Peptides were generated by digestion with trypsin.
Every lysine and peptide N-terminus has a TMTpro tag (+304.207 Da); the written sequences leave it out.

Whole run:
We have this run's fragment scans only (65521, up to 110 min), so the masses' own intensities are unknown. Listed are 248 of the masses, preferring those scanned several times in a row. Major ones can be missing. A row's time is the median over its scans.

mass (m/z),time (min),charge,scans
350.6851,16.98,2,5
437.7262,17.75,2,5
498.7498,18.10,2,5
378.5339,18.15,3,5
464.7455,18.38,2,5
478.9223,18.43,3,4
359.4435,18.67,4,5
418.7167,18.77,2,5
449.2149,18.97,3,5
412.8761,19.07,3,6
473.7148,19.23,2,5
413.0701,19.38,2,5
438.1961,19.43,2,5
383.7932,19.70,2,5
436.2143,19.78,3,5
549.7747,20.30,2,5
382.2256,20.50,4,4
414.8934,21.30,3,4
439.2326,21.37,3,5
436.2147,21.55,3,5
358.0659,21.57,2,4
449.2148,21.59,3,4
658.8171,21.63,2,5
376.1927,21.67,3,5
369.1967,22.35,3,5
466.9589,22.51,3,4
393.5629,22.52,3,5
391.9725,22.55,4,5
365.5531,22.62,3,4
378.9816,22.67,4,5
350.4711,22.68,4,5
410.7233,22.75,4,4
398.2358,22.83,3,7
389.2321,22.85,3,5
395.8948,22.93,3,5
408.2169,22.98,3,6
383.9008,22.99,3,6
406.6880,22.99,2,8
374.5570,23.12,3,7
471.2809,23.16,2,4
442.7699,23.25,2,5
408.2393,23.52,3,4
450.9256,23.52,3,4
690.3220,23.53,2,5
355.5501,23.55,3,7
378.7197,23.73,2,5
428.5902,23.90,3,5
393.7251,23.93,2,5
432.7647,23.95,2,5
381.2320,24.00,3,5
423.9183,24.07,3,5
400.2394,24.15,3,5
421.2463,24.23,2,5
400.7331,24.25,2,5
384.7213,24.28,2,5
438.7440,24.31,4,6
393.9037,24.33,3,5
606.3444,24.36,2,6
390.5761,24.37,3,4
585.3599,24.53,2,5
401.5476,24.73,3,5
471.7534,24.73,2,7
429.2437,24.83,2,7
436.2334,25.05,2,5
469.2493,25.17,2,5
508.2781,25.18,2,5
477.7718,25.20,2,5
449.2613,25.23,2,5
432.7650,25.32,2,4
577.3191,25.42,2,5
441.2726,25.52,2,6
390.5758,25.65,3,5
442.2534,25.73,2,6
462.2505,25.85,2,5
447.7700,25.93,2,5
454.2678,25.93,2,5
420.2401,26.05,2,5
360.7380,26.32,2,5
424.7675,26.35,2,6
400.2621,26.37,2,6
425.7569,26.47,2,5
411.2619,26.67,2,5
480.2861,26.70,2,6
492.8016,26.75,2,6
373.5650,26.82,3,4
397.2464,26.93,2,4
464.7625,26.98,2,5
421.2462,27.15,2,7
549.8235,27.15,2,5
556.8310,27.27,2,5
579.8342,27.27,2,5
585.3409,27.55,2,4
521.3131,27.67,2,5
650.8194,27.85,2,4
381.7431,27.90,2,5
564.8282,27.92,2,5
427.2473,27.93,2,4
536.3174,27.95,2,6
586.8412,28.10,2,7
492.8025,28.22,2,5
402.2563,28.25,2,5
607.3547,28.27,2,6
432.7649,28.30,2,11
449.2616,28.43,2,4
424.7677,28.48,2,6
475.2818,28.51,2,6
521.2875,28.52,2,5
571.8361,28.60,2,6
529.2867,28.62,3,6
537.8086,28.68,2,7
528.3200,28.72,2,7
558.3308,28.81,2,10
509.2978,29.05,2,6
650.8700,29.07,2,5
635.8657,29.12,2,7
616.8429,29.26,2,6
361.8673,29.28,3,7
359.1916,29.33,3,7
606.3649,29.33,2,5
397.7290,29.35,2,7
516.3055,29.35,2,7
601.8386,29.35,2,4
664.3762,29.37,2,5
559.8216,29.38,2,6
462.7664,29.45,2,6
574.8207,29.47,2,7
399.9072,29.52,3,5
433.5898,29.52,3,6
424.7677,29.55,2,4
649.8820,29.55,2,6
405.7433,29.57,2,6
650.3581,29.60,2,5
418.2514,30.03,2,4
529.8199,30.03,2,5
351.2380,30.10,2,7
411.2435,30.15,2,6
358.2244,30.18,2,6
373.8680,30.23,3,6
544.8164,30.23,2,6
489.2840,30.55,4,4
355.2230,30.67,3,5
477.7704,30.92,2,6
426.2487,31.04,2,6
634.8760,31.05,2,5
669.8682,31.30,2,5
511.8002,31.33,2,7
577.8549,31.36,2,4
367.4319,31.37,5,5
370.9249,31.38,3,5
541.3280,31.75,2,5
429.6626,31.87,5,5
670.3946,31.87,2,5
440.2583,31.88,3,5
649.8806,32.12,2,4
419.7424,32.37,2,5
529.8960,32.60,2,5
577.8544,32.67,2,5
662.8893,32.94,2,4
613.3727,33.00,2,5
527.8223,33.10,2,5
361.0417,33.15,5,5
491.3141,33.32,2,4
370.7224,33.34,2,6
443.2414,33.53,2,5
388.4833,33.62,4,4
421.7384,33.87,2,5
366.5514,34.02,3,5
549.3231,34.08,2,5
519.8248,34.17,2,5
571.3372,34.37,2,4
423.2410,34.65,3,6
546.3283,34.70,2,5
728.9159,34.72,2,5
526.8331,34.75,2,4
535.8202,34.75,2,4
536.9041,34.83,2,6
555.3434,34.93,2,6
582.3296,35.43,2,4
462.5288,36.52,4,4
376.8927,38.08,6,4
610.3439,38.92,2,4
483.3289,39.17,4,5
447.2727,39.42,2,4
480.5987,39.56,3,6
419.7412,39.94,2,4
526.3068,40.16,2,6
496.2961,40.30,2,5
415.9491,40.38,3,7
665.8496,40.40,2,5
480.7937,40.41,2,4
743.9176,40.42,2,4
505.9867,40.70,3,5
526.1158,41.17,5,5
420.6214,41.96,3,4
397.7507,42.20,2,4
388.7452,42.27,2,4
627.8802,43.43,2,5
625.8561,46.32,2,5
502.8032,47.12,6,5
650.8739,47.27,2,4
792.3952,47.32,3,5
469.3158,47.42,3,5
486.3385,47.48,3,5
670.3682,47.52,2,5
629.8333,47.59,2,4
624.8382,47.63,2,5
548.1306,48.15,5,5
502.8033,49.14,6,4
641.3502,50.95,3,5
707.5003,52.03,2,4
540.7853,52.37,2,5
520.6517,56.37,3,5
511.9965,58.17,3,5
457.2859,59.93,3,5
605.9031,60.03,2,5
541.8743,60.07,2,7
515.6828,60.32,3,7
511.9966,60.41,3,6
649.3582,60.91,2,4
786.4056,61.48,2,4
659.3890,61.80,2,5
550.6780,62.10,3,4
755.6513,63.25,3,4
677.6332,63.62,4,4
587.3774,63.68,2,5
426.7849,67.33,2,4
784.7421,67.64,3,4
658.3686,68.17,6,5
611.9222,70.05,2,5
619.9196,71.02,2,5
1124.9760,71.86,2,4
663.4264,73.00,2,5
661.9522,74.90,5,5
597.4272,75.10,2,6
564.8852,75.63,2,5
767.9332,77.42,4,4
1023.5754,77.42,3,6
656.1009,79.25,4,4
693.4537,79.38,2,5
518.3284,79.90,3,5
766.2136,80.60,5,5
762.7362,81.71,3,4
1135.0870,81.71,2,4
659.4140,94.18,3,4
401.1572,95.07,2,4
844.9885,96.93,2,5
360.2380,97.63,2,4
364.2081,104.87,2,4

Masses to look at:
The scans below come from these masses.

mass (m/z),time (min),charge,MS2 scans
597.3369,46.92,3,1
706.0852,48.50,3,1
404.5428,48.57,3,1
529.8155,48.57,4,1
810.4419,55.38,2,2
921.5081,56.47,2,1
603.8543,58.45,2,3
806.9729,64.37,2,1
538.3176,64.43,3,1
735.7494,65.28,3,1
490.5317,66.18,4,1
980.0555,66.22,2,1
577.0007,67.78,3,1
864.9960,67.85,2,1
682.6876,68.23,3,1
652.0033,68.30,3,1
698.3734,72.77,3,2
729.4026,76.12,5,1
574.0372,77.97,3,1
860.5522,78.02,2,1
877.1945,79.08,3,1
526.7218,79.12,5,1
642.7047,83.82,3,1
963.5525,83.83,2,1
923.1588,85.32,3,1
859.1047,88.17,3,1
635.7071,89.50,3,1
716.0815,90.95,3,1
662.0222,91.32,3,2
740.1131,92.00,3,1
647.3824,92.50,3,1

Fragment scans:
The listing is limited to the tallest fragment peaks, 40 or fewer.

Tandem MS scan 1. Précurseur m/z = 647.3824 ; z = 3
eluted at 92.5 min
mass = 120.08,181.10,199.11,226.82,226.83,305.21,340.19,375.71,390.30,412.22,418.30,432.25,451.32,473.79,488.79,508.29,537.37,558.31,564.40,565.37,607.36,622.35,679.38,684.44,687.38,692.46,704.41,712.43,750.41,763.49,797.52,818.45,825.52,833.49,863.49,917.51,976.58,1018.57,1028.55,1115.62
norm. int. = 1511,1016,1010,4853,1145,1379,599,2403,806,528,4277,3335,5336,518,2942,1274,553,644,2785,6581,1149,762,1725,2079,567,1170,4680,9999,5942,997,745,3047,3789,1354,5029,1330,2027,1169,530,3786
Assigned peaks: 508.29 [y(4)]; 607.36 [y(5) +V]; 704.41 [y(6) +P]; 818.45 [y(7) +N]; 917.51 [y(8) +V]; 1018.57 [y(9) +T]; 1115.62 [y(10) +P]; 558.31 [y(10)²⁺]; 418.30 [b(1) +I]; 565.37 [b(2) +F]; 712.43 [b(3) +F]; 825.52 [b(4) +I]; 687.38 [y(6)-NH3]; 679.38 [y(12)-H2O²⁺]; 390.30 [a(1)]; 537.37 [a(2)]; 684.44 [a(3)]; 797.52 [a(4)]; 181.10 [internal PT-H2O]; 199.11 [internal PT]; 412.22 [internal PTVN]; 120.08 [imm. F]; 305.21 [tag ion]
Match: IFFIPTVNPVGIYR [firm]

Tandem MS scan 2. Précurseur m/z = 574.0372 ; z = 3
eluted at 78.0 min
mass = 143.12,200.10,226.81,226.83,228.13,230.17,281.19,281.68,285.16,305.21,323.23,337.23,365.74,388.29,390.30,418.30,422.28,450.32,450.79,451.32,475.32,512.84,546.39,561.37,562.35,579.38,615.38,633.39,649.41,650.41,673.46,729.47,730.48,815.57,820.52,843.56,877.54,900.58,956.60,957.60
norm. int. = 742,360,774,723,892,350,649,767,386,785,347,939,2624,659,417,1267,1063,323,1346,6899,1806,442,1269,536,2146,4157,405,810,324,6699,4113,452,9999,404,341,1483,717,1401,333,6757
Assigned peaks: 451.32 [y(1) +K]; 579.38 [y(2) +Q]; 650.41 [y(3) +A]; 820.52 [y(5) +GI]; 877.54 [y(6) +G]; 418.30 [b(1) +I]; 475.32 [b(2) +G]; 673.46 [b(4) +VV]; 730.48 [b(5) +G]; 843.56 [b(6) +L]; 900.58 [b(7) +G]; 957.60 [b(8) +G]; 561.37 [y(2)-H2O]; 562.35 [y(2)-NH3]; 281.68 [y(2)-NH3²⁺]; 633.39 [y(3)-NH3]; 390.30 [a(1)]; 546.39 [a(3)]; 815.57 [a(6)]; 200.10 [internal AQ]; 228.13 [internal GLG]; 285.16 [internal GLGG]; 305.21 [tag ion]
Match: IGVVGLGGIAQK [firm]

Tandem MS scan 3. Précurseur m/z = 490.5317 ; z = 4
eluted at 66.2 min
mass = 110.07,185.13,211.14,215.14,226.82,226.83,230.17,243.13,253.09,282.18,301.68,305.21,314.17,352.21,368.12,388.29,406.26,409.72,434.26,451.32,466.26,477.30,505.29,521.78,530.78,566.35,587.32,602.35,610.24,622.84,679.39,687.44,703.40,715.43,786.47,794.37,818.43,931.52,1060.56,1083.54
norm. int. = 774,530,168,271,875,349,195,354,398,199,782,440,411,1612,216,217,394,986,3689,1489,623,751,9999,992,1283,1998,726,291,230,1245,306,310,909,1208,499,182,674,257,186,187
Assigned peaks: 451.32 [y(1) +K]; 566.35 [y(2) +D]; 703.40 [y(3) +H]; 352.21 [y(3)²⁺]; 818.43 [y(4) +D]; 409.72 [y(4)²⁺]; 931.52 [y(5) +L]; 466.26 [y(5)²⁺]; 1060.56 [y(6) +E]; 530.78 [y(6)²⁺]; 587.32 [y(7)²⁺ +I]; 622.84 [y(8)²⁺ +A]; 679.39 [y(9)²⁺ +L]; 434.26 [b(1) +E]; 505.29 [b(2) +A]; 602.35 [b(3) +P]; 715.43 [b(4) +L]; 786.47 [b(5) +A]; 521.78 [y(6)-H2O²⁺]; 406.26 [a(1)]; 477.30 [a(2)]; 687.44 [a(4)]; 185.13 [internal LA]; 211.14 [internal PL]; 215.14 [internal IE-CO]; 243.13 [internal IE]; 253.09 [internal DH]; 282.18 [internal APL]; 314.17 [internal AIE]; 368.12 [internal DHD]; 110.07 [imm. H]; 305.21 [tag ion]
Match: EAPLAIELDHDK [firm]

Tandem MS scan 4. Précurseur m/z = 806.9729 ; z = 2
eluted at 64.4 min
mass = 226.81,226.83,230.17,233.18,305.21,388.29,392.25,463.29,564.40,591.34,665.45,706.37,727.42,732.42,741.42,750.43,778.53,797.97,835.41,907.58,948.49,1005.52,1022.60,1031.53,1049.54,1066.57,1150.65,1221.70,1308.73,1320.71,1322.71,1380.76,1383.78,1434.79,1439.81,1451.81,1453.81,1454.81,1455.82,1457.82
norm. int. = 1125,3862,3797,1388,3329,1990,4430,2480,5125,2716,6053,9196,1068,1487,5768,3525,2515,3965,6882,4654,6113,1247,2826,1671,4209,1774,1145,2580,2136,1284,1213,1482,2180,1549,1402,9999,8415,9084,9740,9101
Assigned peaks: 564.40 [y(2) +KL]; 665.45 [y(3) +T]; 778.53 [y(4) +L]; 907.58 [y(5) +E]; 1022.60 [y(6) +D]; 1150.65 [y(7) +Q]; 1221.70 [y(8) +A]; 392.25 [b(1) +S]; 463.29 [b(2) +A]; 591.34 [b(3) +Q]; 706.37 [b(4) +D]; 835.41 [b(5) +E]; 948.49 [b(6) +L]; 1049.54 [b(7) +T]; 741.42 [b(8)²⁺ +K]; 1031.53 [b(7)-H2O]; 732.42 [b(8)-H2O²⁺]; 797.97 [p-H2O²⁺]; 305.21 [tag ion]
Match: SAQDELTKL [firm]

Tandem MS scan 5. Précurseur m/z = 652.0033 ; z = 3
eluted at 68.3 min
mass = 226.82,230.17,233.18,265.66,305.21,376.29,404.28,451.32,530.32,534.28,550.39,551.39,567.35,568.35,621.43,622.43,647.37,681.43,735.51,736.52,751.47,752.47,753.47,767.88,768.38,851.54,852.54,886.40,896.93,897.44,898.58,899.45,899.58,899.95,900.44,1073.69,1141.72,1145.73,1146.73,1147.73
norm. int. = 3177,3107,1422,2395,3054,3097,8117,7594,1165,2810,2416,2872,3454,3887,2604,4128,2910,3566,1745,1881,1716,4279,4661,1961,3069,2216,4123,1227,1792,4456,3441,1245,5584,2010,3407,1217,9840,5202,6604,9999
Assigned peaks: 530.32 [y(4)]; 265.66 [y(4)²⁺]; 767.88 [y(13)²⁺]; 534.28 [b(2) +DN]; 647.37 [b(3) +I]; 886.40 [y(7)-NH3]; 305.21 [tag ion]; 768.38 [y(13)²⁺ isotope]
Match: DNIFGSIEEDAQRR [good]

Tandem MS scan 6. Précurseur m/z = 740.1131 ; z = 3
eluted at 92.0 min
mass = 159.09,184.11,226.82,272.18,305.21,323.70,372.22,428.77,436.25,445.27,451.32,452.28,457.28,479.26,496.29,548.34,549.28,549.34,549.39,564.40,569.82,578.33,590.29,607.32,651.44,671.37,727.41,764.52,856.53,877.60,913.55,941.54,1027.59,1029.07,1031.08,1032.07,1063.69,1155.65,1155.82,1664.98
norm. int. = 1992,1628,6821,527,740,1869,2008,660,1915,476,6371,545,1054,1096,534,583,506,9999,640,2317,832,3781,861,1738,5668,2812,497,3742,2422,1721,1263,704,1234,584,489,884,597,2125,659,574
Assigned peaks: 451.32 [y(1) +K]; 564.40 [y(2) +I]; 651.44 [y(3) +S]; 764.52 [y(4) +I]; 877.60 [y(5) +I]; 1063.69 [y(6) +W]; 436.25 [b(1) +M]; 549.34 [b(2) +L]; 856.53 [b(5) +PPL]; 913.55 [b(6) +G]; 1027.59 [b(7) +N]; 1155.65 [b(8) +Q]; 479.26 [internal PPLGN]; 607.32 [internal PPLGNQ]; 159.09 [imm. W]; 305.21 [tag ion]
Match: MLPPLGNQWIISIK [firm]

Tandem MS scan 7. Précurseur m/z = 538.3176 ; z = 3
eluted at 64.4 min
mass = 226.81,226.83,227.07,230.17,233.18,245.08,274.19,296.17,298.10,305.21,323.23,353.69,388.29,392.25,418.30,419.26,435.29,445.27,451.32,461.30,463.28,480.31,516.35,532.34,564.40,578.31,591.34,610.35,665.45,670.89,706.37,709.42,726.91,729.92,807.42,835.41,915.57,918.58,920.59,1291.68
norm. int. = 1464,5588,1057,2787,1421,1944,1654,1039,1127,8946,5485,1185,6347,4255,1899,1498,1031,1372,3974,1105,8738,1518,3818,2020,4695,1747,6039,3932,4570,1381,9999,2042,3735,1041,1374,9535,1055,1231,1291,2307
Same neutral mass as scan 4, at another charge and at about the same time. Shared peaks include scan 4's b(1), b(2), b(3), b(4), b(5), y(2) and y(3).
Assigned peaks: 564.40 [y(2) +KL]; 665.45 [y(3) +T]; 392.25 [b(1) +S]; 463.28 [b(2) +A]; 591.34 [b(3) +Q]; 706.37 [b(4) +D]; 835.41 [b(5) +E]; 445.27 [b(2)-H2O]; 435.29 [a(2)]; 807.42 [a(5)]; 227.07 [internal DE-H2O]; 245.08 [internal DE]; 305.21 [tag ion]
Match: SAQDELTKL [firm]

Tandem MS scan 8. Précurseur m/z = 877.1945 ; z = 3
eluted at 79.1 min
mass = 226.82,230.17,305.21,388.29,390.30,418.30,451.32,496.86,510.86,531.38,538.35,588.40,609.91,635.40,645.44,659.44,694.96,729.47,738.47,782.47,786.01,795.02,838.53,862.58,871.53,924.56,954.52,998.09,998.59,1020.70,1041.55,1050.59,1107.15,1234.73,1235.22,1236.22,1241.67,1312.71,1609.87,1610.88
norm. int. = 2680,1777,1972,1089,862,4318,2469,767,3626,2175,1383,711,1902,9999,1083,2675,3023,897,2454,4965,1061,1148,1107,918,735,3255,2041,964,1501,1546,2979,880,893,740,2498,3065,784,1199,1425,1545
Assigned peaks: 451.32 [y(1) +K]; 538.35 [y(2) +S]; 635.40 [y(3) +P]; 782.47 [y(4) +F]; 954.52 [y(6) +GD]; 1041.55 [y(7) +S]; 1241.67 [y(9) +SL]; 1312.71 [y(10) +A]; 1609.87 [y(13) +PTV]; 418.30 [b(1) +L]; 531.38 [b(2) +I]; 588.40 [b(3) +G]; 1020.70 [b(4) +K]; 510.86 [b(4)²⁺]; 609.91 [b(6)²⁺ +PT]; 659.44 [b(7)²⁺ +V]; 694.96 [b(8)²⁺ +A]; 738.47 [b(9)²⁺ +S]; 795.02 [b(10)²⁺ +L]; 838.53 [b(11)²⁺ +S]; 924.56 [b(13)²⁺ +GD]; 998.09 [b(14)²⁺ +F]; 729.47 [b(9)-H2O²⁺]; 786.01 [b(10)-H2O²⁺]; 390.30 [a(1)]; 871.53 [p-NH3³⁺]; 305.21 [tag ion]; 998.59 [b(14)²⁺ isotope]; 1610.88 [y(13) isotope]
Match: LIGKPTVASLSGDFPSK [firm]

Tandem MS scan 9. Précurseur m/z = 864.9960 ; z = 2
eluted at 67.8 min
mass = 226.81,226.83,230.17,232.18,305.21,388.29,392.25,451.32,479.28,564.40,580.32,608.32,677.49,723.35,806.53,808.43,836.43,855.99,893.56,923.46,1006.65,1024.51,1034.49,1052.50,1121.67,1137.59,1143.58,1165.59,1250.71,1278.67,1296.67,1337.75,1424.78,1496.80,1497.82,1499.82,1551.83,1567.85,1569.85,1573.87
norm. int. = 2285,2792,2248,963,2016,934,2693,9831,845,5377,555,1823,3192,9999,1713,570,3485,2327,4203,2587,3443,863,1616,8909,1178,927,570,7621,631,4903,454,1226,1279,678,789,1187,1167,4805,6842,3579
Assigned peaks: 451.32 [y(1) +K]; 564.40 [y(2) +I]; 677.49 [y(3) +I]; 806.53 [y(4) +E]; 893.56 [y(5) +S]; 1006.65 [y(6) +I]; 1121.67 [y(7) +D]; 1250.71 [y(8) +E]; 1337.75 [y(9) +S]; 392.25 [b(1) +S]; 479.28 [b(2) +S]; 608.32 [b(3) +E]; 723.35 [b(4) +D]; 836.43 [b(5) +I]; 923.46 [b(6) +S]; 1052.50 [b(7) +E]; 1165.59 [b(8) +I]; 1278.67 [b(9) +I]; 1034.49 [b(7)-H2O]; 580.32 [a(3)]; 808.43 [a(5)]; 1024.51 [a(7)]; 1137.59 [a(8)]; 855.99 [p-H2O²⁺]; 305.21 [tag ion]
Match: SSEDISEIIK [firm]

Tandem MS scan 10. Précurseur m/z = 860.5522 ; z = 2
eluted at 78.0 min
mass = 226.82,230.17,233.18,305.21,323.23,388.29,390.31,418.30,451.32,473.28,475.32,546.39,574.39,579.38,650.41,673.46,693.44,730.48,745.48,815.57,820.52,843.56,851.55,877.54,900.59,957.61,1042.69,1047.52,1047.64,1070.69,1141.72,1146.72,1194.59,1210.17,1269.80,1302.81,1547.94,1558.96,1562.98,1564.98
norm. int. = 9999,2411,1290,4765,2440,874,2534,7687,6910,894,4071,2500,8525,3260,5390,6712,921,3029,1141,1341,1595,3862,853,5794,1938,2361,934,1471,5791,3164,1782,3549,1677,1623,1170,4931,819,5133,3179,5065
Same neutral mass as scan 2, at another charge and at about the same time. Recurring here: that scan's b(6), b(7), b(8), y(1), y(2), y(3), y(5) and y(6).
Assigned peaks: 451.32 [y(1) +K]; 579.38 [y(2) +Q]; 650.41 [y(3) +A]; 820.52 [y(5) +GI]; 877.54 [y(6) +G]; 1047.64 [y(8) +GL]; 1146.72 [y(9) +V]; 1302.81 [y(11) +GV]; 418.30 [b(1) +I]; 475.32 [b(2) +G]; 574.39 [b(3) +V]; 673.46 [b(4) +V]; 730.48 [b(5) +G]; 843.56 [b(6) +L]; 900.59 [b(7) +G]; 957.61 [b(8) +G]; 1070.69 [b(9) +I]; 1141.72 [b(10) +A]; 1269.80 [b(11) +Q]; 745.48 [y(4)-H2O]; 390.31 [a(1)]; 546.39 [a(3)]; 815.57 [a(6)]; 1042.69 [a(9)]; 851.55 [p-H2O²⁺]; 305.21 [tag ion]
Match: IGVVGLGGIAQK [firm]

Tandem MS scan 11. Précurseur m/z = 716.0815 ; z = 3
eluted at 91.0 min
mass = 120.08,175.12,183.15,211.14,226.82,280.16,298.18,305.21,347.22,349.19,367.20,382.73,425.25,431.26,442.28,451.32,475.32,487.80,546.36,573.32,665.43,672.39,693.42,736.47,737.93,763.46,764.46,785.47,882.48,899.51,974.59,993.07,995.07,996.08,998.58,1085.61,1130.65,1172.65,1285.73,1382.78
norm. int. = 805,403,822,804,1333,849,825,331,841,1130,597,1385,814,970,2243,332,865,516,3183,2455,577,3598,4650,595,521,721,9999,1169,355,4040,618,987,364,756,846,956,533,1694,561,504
Assigned peaks: 175.12 [y(1) +R]; 442.28 [y(4) +PVA]; 573.32 [y(5) +M]; 672.39 [y(6) +V]; 785.47 [y(7) +L]; 899.51 [y(8) +N]; 998.58 [y(9) +V]; 1085.61 [y(10) +S]; 1172.65 [y(11) +S]; 1285.73 [y(12) +L]; 1382.78 [y(13) +P]; 475.32 [b(2) +GI]; 546.36 [b(3) +A]; 693.42 [b(4) +F]; 764.46 [b(5) +A]; 974.59 [b(7) +PL]; 425.25 [y(4)-NH3]; 882.48 [y(8)-NH3]; 1130.65 [b(9)-H2O]; 665.43 [a(4)]; 736.47 [a(5)]; 183.15 [internal PL-CO]; 211.14 [internal PL]; 280.16 [internal PLS-H2O]; 298.18 [internal PLS]; 120.08 [imm. F]; 305.21 [tag ion]
Match: GIAFAPLSSVNLVMPVAR [firm]

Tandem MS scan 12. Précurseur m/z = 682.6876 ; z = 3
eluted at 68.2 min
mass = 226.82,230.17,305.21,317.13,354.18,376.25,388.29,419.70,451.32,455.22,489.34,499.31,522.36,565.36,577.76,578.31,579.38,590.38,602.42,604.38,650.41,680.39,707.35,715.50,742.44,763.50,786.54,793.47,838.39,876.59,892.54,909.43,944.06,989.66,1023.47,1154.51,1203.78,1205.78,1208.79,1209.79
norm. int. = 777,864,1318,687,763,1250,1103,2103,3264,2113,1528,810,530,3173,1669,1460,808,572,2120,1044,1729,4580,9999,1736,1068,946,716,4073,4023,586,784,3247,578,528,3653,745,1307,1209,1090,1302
Assigned peaks: 451.32 [y(1) +K]; 565.36 [y(2) +N]; 680.39 [y(3) +D]; 793.47 [y(4) +I]; 892.54 [y(5) +V]; 578.31 [b(3) +GTD]; 707.35 [b(4) +E]; 838.39 [b(5) +M]; 909.43 [b(6) +A]; 1023.47 [b(7) +N]; 1154.51 [b(8) +M]; 317.13 [internal MAN]; 305.21 [tag ion]
Match: GTDEMANMVIDNK [firm]
Apparently also in the isolation window: ALLIAQK [z=2] - 489.34 [b(2)]; 579.38 [y(2)]; 602.42 [b(3)]; 650.41 [y(3)]; 715.50 [b(4)]; 763.50 [y(4)]; 786.54 [b(5)]; 876.59 [y(5)]; 989.66 [y(6)]

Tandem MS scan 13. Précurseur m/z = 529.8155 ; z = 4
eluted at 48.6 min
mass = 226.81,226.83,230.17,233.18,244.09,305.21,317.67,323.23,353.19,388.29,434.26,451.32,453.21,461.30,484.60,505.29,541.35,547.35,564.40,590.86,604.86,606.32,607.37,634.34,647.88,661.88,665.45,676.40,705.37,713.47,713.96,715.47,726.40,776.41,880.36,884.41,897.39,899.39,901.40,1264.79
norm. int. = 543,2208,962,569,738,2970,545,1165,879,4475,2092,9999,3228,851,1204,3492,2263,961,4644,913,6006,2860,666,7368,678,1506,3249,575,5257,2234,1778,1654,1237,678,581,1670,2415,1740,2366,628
Assigned peaks: 451.32 [y(1) +K]; 564.40 [y(2) +L]; 665.45 [y(3) +T]; 434.26 [b(1) +E]; 505.29 [b(2) +A]; 634.34 [b(3) +E]; 705.37 [b(4) +A]; 776.41 [b(5) +A]; 604.86 [b(6)²⁺ +K]; 661.88 [b(7)²⁺ +N]; 726.40 [b(8)²⁺ +E]; 244.09 [internal NE]; 547.35 [internal KN]; 676.40 [internal KNE]; 305.21 [tag ion]
Match: EAEAAKNETLK [firm]

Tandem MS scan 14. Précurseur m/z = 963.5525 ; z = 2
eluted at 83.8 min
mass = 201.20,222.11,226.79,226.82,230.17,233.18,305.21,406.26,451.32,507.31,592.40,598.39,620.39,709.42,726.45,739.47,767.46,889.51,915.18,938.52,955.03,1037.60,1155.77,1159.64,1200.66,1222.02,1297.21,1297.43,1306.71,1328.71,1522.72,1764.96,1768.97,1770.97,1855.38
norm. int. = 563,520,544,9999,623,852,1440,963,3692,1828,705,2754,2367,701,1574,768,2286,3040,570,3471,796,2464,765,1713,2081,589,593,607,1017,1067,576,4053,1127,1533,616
Assigned peaks: 451.32 [y(1) +K]; 598.39 [y(2) +F]; 726.45 [y(3) +Q]; 889.51 [y(4) +Y]; 1159.64 [y(7) +GNV]; 1306.71 [y(8) +F]; 406.26 [b(1) +T]; 507.31 [b(2) +T]; 620.39 [b(3) +L]; 767.46 [b(4) +F]; 938.52 [b(6) +GN]; 1037.60 [b(7) +V]; 1200.66 [b(8) +Y]; 1328.71 [b(9) +Q]; 709.42 [y(3)-NH3]; 592.40 [a(3)]; 739.47 [a(4)]; 955.03 [p-NH3²⁺]; 305.21 [tag ion]
Match: TTLFGNVYQFK [firm]

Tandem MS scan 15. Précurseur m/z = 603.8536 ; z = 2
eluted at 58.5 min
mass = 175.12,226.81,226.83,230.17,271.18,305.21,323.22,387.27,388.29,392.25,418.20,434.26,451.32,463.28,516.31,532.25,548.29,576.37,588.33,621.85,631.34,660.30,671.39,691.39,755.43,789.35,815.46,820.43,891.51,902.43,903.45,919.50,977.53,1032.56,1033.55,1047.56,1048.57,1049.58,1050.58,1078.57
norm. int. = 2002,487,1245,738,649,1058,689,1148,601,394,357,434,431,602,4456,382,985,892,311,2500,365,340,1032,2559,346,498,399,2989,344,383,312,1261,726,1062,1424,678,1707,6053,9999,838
Assigned peaks: 175.12 [y(1) +R]; 387.27 [y(3) +VI]; 516.31 [y(4) +E]; 631.34 [y(5) +D]; 815.46 [y(7) +AI]; 392.25 [b(1) +S]; 463.28 [b(2) +A]; 576.37 [b(3) +I]; 691.39 [b(4) +D]; 820.43 [b(5) +E]; 919.50 [b(6) +V]; 271.18 [y(2)-NH3]; 891.51 [a(6)]; 305.21 [tag ion]
Match: SAIDEVIR [firm]
Apparently also in the isolation window: ENFKDVPAIEQNAGDR [z=4] - 418.20 [y(4)]; 532.25 [y(5)]; 548.29 [b(2)]; 660.30 [y(6)]; 789.35 [y(7)]; 902.43 [y(8)]

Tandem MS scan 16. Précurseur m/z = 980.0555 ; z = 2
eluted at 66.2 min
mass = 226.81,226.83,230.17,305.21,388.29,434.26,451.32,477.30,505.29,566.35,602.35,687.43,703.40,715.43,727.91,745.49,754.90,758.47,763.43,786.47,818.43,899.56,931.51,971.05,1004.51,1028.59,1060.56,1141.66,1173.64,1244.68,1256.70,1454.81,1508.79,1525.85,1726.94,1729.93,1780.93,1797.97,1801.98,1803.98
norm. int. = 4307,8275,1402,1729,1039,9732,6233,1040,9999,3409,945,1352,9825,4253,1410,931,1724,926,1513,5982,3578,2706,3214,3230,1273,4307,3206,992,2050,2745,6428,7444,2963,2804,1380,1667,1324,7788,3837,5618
The same neutral mass as scan 3, in a different charge state and at about the same time. Recurring here: scan 3's b(4), b(5), y(1), y(2), y(3), y(4), y(5) and y(6).
Assigned peaks: 451.32 [y(1) +K]; 566.35 [y(2) +D]; 703.40 [y(3) +H]; 818.43 [y(4) +D]; 931.51 [y(5) +L]; 1060.56 [y(6) +E]; 1173.64 [y(7) +I]; 1244.68 [y(8) +A]; 1454.81 [y(10) +PL]; 727.91 [y(10)²⁺]; 1525.85 [y(11) +A]; 763.43 [y(11)²⁺]; 434.26 [b(1) +E]; 505.29 [b(2) +A]; 602.35 [b(3) +P]; 715.43 [b(4) +L]; 786.47 [b(5) +A]; 899.56 [b(6) +I]; 1028.59 [b(7) +E]; 1256.70 [b(9) +LD]; 1508.79 [b(11) +HD]; 754.90 [b(11)²⁺]; 477.30 [a(2)]; 687.43 [a(4)]; 758.47 [a(5)]; 971.05 [p-H2O²⁺]; 305.21 [tag ion]
Match: EAPLAIELDHDK [firm]

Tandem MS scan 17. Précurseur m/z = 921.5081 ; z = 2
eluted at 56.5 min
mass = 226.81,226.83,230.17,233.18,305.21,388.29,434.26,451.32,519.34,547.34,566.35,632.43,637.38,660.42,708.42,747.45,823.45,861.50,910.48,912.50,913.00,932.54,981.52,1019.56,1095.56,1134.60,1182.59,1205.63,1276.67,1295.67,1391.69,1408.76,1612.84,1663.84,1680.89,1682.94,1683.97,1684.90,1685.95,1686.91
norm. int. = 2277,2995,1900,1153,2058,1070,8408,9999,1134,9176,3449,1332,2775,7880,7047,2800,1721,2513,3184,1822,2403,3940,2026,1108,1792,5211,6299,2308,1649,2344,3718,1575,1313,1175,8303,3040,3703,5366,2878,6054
Assigned peaks: 451.32 [y(1) +K]; 566.35 [y(2) +D]; 637.38 [y(3) +A]; 708.42 [y(4) +A]; 823.45 [y(5) +D]; 910.48 [y(6) +S]; 981.52 [y(7) +A]; 1095.56 [y(8) +N]; 1182.59 [y(9) +S]; 1295.67 [y(10) +I]; 1408.76 [y(11) +L]; 434.26 [b(1) +E]; 547.34 [b(2) +L]; 660.42 [b(3) +I]; 747.45 [b(4) +S]; 861.50 [b(5) +N]; 932.54 [b(6) +A]; 1019.56 [b(7) +S]; 1134.60 [b(8) +D]; 1205.63 [b(9) +A]; 1276.67 [b(10) +A]; 1391.69 [b(11) +D]; 519.34 [a(2)]; 632.43 [a(3)]; 912.50 [p-H2O²⁺]; 913.00 [p-NH3²⁺]; 305.21 [tag ion]
Match: ELISNASDAADK [firm]

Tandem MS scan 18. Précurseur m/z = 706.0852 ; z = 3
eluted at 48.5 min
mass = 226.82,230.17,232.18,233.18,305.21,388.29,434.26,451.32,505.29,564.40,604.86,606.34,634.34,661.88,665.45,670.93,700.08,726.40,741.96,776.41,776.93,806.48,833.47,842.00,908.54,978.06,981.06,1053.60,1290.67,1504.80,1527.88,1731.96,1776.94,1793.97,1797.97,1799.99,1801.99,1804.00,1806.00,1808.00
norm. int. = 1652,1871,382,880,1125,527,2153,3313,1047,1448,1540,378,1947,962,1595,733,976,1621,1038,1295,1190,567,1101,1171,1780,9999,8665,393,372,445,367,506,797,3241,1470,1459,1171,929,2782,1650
The same neutral mass as scan 13, at another charge and at about the same time. The peaks in common include scan 13's b(3), b(5), b(6)²⁺, b(7)²⁺, b(8)²⁺, y(1), y(2) and y(3).
Assigned peaks: 451.32 [y(1) +K]; 564.40 [y(2) +L]; 665.45 [y(3) +T]; 908.54 [y(5) +NE]; 670.93 [y(6)²⁺ +K]; 741.96 [y(8)²⁺ +AA]; 806.48 [y(9)²⁺ +E]; 842.00 [y(10)²⁺ +A]; 434.26 [b(1) +E]; 505.29 [b(2) +A]; 634.34 [b(3) +E]; 776.41 [b(5) +AA]; 604.86 [b(6)²⁺ +K]; 661.88 [b(7)²⁺ +N]; 726.40 [b(8)²⁺ +E]; 776.93 [b(9)²⁺ +T]; 833.47 [b(10)²⁺ +L]; 606.34 [a(3)]; 700.08 [p-H2O³⁺]; 305.21 [tag ion]
Match: EAEAAKNETLK [firm]

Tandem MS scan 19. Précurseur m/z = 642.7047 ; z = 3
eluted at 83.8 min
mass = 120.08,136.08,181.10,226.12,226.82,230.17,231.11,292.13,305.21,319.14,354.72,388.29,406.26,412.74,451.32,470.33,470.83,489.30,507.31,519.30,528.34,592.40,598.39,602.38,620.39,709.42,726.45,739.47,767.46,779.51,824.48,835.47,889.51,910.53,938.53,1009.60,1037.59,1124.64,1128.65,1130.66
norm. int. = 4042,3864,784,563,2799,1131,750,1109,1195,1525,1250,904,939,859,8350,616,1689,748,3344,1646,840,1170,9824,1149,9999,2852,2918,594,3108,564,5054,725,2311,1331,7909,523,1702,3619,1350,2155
Same neutral mass as scan 14, in a different charge state and at about the same time. The peaks in common include that scan's b(3), b(4), b(6), b(7), y(1), y(2), y(3) and y(4).
Assigned peaks: 451.32 [y(1) +K]; 598.39 [y(2) +F]; 726.45 [y(3) +Q]; 889.51 [y(4) +Y]; 406.26 [b(1) +T]; 507.31 [b(2) +T]; 620.39 [b(3) +L]; 767.46 [b(4) +F]; 824.48 [b(5) +G]; 938.53 [b(6) +N]; 1037.59 [b(7) +V]; 709.42 [y(3)-NH3]; 489.30 [b(2)-H2O]; 602.38 [b(3)-H2O]; 592.40 [a(3)]; 739.47 [a(4)]; 910.53 [a(6)]; 1009.60 [a(7)]; 292.13 [internal YQ]; 319.14 [internal FGN]; 120.08 [imm. F]; 136.08 [imm. Y]; 305.21 [tag ion]
Match: TTLFGNVYQFK [firm]

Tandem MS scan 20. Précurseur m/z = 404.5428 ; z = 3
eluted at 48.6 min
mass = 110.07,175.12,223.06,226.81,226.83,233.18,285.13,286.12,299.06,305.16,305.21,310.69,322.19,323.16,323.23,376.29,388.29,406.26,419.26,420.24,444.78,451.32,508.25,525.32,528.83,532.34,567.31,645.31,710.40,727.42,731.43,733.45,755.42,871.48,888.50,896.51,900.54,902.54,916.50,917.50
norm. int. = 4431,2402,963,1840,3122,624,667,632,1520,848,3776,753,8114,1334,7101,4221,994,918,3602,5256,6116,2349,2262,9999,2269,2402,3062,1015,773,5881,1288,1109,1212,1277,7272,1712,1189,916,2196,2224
Assigned peaks: 175.12 [y(1) +R]; 322.19 [y(2) +F]; 508.25 [y(4) +AD]; 645.31 [y(5) +H]; 323.16 [y(5)²⁺]; 420.24 [b(1) +D]; 567.31 [b(2) +F]; 305.16 [y(2)-NH3]; 110.07 [imm. H]; 305.21 [tag ion]
Match: DFHADFR [fair]

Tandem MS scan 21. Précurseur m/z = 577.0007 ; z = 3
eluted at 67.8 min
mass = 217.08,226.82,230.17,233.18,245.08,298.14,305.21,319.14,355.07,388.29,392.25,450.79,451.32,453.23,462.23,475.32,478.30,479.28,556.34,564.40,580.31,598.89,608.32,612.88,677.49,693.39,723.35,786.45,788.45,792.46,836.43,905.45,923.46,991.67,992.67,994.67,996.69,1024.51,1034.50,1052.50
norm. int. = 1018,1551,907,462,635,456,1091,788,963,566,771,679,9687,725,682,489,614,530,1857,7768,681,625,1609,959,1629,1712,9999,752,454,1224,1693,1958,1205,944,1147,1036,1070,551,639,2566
The same neutral mass as scan 9, in a different charge state and at about the same time. Recurring here: scan 9's b(3), b(4), b(5), b(6), b(7), y(1), y(2) and y(3).
Assigned peaks: 451.32 [y(1) +K]; 564.40 [y(2) +I]; 677.49 [y(3) +I]; 392.25 [b(1) +S]; 479.28 [b(2) +S]; 608.32 [b(3) +E]; 723.35 [b(4) +D]; 836.43 [b(5) +I]; 923.46 [b(6) +S]; 1052.50 [b(7) +E]; 905.45 [b(6)-H2O]; 1034.50 [b(7)-H2O]; 1024.51 [a(7)]; 217.08 [internal SE]; 245.08 [internal ED]; 305.21 [tag ion]
Match: SSEDISEIIK [firm]

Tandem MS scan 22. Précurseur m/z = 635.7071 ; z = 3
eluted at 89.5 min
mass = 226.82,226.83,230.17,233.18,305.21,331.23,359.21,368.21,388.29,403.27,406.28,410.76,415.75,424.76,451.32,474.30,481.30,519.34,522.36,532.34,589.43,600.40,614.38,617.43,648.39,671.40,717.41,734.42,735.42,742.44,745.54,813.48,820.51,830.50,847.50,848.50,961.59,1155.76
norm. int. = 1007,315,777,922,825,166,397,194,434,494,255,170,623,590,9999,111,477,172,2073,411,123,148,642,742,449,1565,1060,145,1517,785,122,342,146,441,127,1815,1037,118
Assigned peaks: 451.32 [y(1) +K]; 614.38 [y(2) +Y]; 671.40 [y(3) +G]; 742.44 [y(4) +A]; 813.48 [y(5) +A]; 519.34 [b(2) +TL]; 648.39 [b(3) +E]; 735.42 [b(4) +S]; 848.50 [b(5) +I]; 961.59 [b(6) +L]; 717.41 [b(4)-H2O]; 830.50 [b(5)-H2O]; 820.51 [a(5)]; 305.21 [tag ion]
Match: TLESILMAAGYK [firm]

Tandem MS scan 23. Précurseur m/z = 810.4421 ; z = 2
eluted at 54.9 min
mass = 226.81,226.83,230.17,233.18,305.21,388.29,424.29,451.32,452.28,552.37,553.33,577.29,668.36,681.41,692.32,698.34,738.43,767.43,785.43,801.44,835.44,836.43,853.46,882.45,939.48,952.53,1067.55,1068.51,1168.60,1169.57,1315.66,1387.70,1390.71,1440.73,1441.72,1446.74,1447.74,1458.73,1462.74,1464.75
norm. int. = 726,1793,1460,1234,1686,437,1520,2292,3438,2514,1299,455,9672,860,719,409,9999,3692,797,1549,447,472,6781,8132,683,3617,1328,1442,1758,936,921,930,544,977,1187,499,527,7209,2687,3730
Assigned peaks: 451.32 [y(1) +K]; 552.37 [y(2) +T]; 681.41 [y(3) +E]; 738.43 [y(4) +G]; 853.46 [y(5) +N(+0.98)]; 952.53 [y(6) +V]; 1067.55 [y(7) +D]; 1168.60 [y(8) +T]; 452.28 [b(1) +F]; 553.33 [b(2) +T]; 668.36 [b(3) +D]; 767.43 [b(4) +V]; 882.45 [b(5) +N(+0.98)]; 939.48 [b(6) +G]; 1068.51 [b(7) +E]; 1169.57 [b(8) +T]; 835.44 [y(5)-H2O]; 836.43 [y(5)-NH3]; 424.29 [a(1)]; 801.44 [p-H2O²⁺]; 305.21 [tag ion]
Match: FTDVN(+0.98)GETK [firm]

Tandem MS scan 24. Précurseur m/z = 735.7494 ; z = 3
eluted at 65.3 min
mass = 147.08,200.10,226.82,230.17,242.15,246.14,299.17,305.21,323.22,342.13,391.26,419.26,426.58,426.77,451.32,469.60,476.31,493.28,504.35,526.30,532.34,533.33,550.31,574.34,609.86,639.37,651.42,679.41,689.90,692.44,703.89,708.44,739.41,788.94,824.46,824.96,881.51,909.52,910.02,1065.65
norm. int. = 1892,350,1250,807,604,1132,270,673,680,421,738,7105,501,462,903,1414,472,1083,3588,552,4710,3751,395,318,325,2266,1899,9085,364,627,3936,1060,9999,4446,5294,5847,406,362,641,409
Assigned peaks: 147.08 [y(1) +Q]; 246.14 [y(2) +V]; 426.77 [b(2)²⁺ +KD]; 476.31 [b(3)²⁺ +V]; 1065.65 [b(4) +N]; 533.33 [b(4)²⁺]; 639.37 [b(6)²⁺ +PD]; 703.89 [b(7)²⁺ +E]; 739.41 [b(8)²⁺ +A]; 788.94 [b(9)²⁺ +V]; 824.46 [b(10)²⁺ +A]; 909.52 [b(12)²⁺ +IG]; 299.17 [y(3)-H2O]; 200.10 [internal GAA]; 242.15 [internal AVA]; 342.13 [internal PDE]; 305.21 [tag ion]; 824.96 [b(10)²⁺ isotope]; 910.02 [b(12)²⁺ isotope]
Match: KDVNPDEAVAIGAAVQ [firm]

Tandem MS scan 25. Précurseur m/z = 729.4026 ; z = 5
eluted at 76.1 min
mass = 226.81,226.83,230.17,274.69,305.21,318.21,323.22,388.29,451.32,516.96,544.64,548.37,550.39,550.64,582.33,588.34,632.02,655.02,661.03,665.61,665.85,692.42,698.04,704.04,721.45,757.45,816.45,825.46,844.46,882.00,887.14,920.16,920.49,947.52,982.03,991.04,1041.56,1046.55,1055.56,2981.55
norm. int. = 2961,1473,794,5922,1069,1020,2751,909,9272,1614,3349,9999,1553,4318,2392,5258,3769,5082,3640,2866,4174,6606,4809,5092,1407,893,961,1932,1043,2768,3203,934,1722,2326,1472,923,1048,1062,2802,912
Assigned peaks: no ion series assigned
Match: unknown

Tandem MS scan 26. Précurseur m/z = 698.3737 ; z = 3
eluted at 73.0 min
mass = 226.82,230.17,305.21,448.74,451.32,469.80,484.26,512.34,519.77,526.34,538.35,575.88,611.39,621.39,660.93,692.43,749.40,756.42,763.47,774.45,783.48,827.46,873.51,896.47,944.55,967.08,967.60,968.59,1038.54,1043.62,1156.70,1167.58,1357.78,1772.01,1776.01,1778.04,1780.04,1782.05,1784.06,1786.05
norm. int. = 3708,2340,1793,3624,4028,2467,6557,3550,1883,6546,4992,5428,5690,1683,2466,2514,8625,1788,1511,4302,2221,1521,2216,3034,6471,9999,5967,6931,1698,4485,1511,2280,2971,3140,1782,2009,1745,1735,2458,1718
Assigned peaks: 451.32 [y(1) +K]; 538.35 [y(2) +S]; 756.42 [y(4) +AM(+15.99)]; 827.46 [y(5) +A]; 749.40 [b(4)]; 896.47 [b(5) +F]; 1038.54 [b(7) +AA]; 1167.58 [b(8) +E]; 621.39 [y(3)-CH4SO]; 692.43 [y(4)-CH4SO]; 519.77 [y(7)-NH3²⁺]; 305.21 [tag ion]
Match: VETDFAAEVAAM(+15.99)SK [firm]
Apparently also in the isolation window: KNSLVAVSTGLLQR [z=3] - 774.45 [y(7)]; 873.51 [y(8)]; 944.55 [y(9)]; 1043.62 [y(10)]; 1156.70 [y(11)]; 1357.78 [y(13)]

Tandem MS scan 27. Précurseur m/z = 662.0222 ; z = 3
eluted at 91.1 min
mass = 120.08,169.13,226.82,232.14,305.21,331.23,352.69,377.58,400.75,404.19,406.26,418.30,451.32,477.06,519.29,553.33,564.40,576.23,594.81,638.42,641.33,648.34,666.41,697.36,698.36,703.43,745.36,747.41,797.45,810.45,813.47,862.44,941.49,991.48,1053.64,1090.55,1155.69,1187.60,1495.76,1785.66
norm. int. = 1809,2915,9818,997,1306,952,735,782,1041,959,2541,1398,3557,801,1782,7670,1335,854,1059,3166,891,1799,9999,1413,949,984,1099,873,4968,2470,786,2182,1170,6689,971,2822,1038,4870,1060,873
Assigned peaks: no ion series assigned
Match: unidentified

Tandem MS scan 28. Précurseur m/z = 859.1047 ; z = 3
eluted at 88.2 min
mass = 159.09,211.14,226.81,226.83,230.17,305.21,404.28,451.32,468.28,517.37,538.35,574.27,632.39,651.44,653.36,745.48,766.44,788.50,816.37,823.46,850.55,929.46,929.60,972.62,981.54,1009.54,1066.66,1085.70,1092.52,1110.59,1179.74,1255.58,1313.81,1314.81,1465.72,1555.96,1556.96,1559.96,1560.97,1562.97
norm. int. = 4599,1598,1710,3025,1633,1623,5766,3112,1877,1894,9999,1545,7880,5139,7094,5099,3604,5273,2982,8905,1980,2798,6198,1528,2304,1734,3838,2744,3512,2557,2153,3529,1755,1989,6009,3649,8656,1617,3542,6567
Assigned peaks: 574.27 [y(4)]; 816.37 [y(6) +NQ]; 929.46 [y(7) +L]; 1092.52 [y(8) +Y]; 1255.58 [y(9) +Y]; 1465.72 [y(11) +PL]; 468.28 [b(1) +Y]; 653.36 [b(3) +GQ]; 766.44 [b(4) +L]; 823.46 [b(5) +G]; 1009.54 [b(6) +W]; 1110.59 [b(7) +T]; 981.54 [a(6)]; 159.09 [imm. W]; 305.21 [tag ion]
Match: YGQLGWTPLYYLNQHFDR [firm]
Apparently also in the isolation window: VLDLIAHISK [z=2] - 451.32 [y(1)]; 517.37 [b(2)]; 538.35 [y(2)]; 632.39 [b(3)]; 651.44 [y(3)]; 745.48 [b(4)]; 788.50 [y(4)]; 929.60 [b(6)]; 972.62 [y(6)]; 1066.66 [b(7)]; 1085.70 [y(7)]; 1179.74 [b(8)]; 1313.81 [y(9)]

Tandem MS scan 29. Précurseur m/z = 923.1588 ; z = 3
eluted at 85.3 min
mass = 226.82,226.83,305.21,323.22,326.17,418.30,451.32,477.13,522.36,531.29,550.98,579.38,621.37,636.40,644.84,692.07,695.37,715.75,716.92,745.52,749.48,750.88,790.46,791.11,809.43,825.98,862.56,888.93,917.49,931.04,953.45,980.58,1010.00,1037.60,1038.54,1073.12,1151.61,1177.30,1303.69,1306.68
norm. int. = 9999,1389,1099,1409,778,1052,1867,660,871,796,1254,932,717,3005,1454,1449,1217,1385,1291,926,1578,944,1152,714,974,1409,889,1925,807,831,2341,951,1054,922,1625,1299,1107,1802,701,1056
Assigned peaks: 451.32 [y(1) +K]; 522.36 [y(2) +A]; 579.38 [y(3) +G]; 636.40 [y(4) +G]; 749.48 [y(5) +L]; 862.56 [y(6) +L]; 809.43 [b(4)]; 1038.54 [b(6) +TQ]; 1151.61 [b(7) +I]; 644.84 [b(8)²⁺ +H]; 695.37 [b(9)²⁺ +T]; 888.93 [b(12)²⁺ +EEE]; 953.45 [b(13)²⁺ +E]; 1010.00 [b(14)²⁺ +L]; 750.88 [b(10)-H2O²⁺]; 917.49 [p-NH3³⁺]; 305.21 [tag ion]
Match: DIFETQIHTEEEELLGGAK [firm]

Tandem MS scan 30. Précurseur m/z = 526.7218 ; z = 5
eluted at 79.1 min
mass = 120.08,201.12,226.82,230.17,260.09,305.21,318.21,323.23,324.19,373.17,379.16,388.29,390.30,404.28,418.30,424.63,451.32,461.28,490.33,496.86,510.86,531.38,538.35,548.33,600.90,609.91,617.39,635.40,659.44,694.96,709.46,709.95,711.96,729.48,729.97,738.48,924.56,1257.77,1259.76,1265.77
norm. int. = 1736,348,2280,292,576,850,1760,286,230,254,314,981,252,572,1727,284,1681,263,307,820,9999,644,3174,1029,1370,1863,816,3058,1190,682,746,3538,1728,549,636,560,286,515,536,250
Same neutral mass as scan 8, at another charge and at about the same time. Shared peaks include that scan's b(6)²⁺, b(7)²⁺, b(8)²⁺, b(9)²⁺, b(13)²⁺, y(1), y(2) and y(3).
Assigned peaks: 451.32 [y(1) +K]; 538.35 [y(2) +S]; 635.40 [y(3) +P]; 318.21 [y(3)²⁺]; 418.30 [b(1) +L]; 531.38 [b(2) +I]; 510.86 [b(4)²⁺ +GK]; 609.91 [b(6)²⁺ +PT]; 659.44 [b(7)²⁺ +V]; 694.96 [b(8)²⁺ +A]; 738.48 [b(9)²⁺ +S]; 924.56 [b(13)²⁺]; 617.39 [y(3)-H2O]; 600.90 [b(6)-H2O²⁺]; 390.30 [a(1)]; 201.12 [internal TV]; 260.09 [internal SGD]; 373.17 [internal LSGD]; 490.33 [internal GK]; 120.08 [imm. F]; 305.21 [tag ion]
Match: LIGKPTVASLSGDFPSK [firm]

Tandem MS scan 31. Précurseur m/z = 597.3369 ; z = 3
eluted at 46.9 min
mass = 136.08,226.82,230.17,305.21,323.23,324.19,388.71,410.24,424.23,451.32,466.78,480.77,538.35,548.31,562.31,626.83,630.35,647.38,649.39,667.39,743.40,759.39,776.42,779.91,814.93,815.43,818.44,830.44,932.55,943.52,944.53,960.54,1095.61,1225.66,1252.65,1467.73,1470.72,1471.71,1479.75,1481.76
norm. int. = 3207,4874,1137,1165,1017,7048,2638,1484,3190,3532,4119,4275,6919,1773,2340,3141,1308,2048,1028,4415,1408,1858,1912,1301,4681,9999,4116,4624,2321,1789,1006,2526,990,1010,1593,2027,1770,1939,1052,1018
Assigned peaks: 451.32 [y(1) +K]; 538.35 [y(2) +S]; 667.39 [y(3) +E]; 647.38 [b(3) +RAD]; 324.19 [b(3)²⁺]; 776.42 [b(4) +E]; 388.71 [b(4)²⁺]; 424.23 [b(5)²⁺ +A]; 960.54 [b(6) +L]; 480.77 [b(6)²⁺]; 562.31 [b(7)²⁺ +Y]; 1252.65 [b(8) +E]; 626.83 [b(8)²⁺]; 649.39 [y(3)-H2O]; 630.35 [b(3)-NH3]; 759.39 [b(4)-NH3]; 943.52 [b(6)-NH3]; 932.55 [a(6)]; 136.08 [imm. Y]; 305.21 [tag ion]
Match: RADEALYESK [firm]

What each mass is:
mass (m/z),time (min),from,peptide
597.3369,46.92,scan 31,RADEALYESK
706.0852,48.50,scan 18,EAEAAKNETLK
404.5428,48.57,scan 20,DFHADFR (uncertain)
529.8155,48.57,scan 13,EAEAAKNETLK
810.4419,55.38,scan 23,FTDVN(+0.98)GETK
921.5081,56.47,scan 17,ELISNASDAADK
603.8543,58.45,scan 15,SAIDEVIR
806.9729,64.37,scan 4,SAQDELTKL
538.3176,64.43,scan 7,SAQDELTKL
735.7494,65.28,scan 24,KDVNPDEAVAIGAAVQ
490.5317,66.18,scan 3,EAPLAIELDHDK
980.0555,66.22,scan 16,EAPLAIELDHDK
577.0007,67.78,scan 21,SSEDISEIIK
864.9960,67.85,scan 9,SSEDISEIIK
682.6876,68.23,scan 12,GTDEMANMVIDNK
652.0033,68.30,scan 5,DNIFGSIEEDAQRR
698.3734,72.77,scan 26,VETDFAAEVAAM(+15.99)SK
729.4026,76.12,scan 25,unassigned
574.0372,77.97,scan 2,IGVVGLGGIAQK
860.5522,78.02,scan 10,IGVVGLGGIAQK
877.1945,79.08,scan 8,LIGKPTVASLSGDFPSK
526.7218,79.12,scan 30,LIGKPTVASLSGDFPSK
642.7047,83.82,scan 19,TTLFGNVYQFK
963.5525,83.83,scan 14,TTLFGNVYQFK
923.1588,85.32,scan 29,DIFETQIHTEEEELLGGAK
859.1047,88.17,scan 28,YGQLGWTPLYYLNQHFDR
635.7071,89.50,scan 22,TLESILMAAGYK
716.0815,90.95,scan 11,GIAFAPLSSVNLVMPVAR
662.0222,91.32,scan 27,unassigned
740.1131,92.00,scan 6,MLPPLGNQWIISIK
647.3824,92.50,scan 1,IFFIPTVNPVGIYR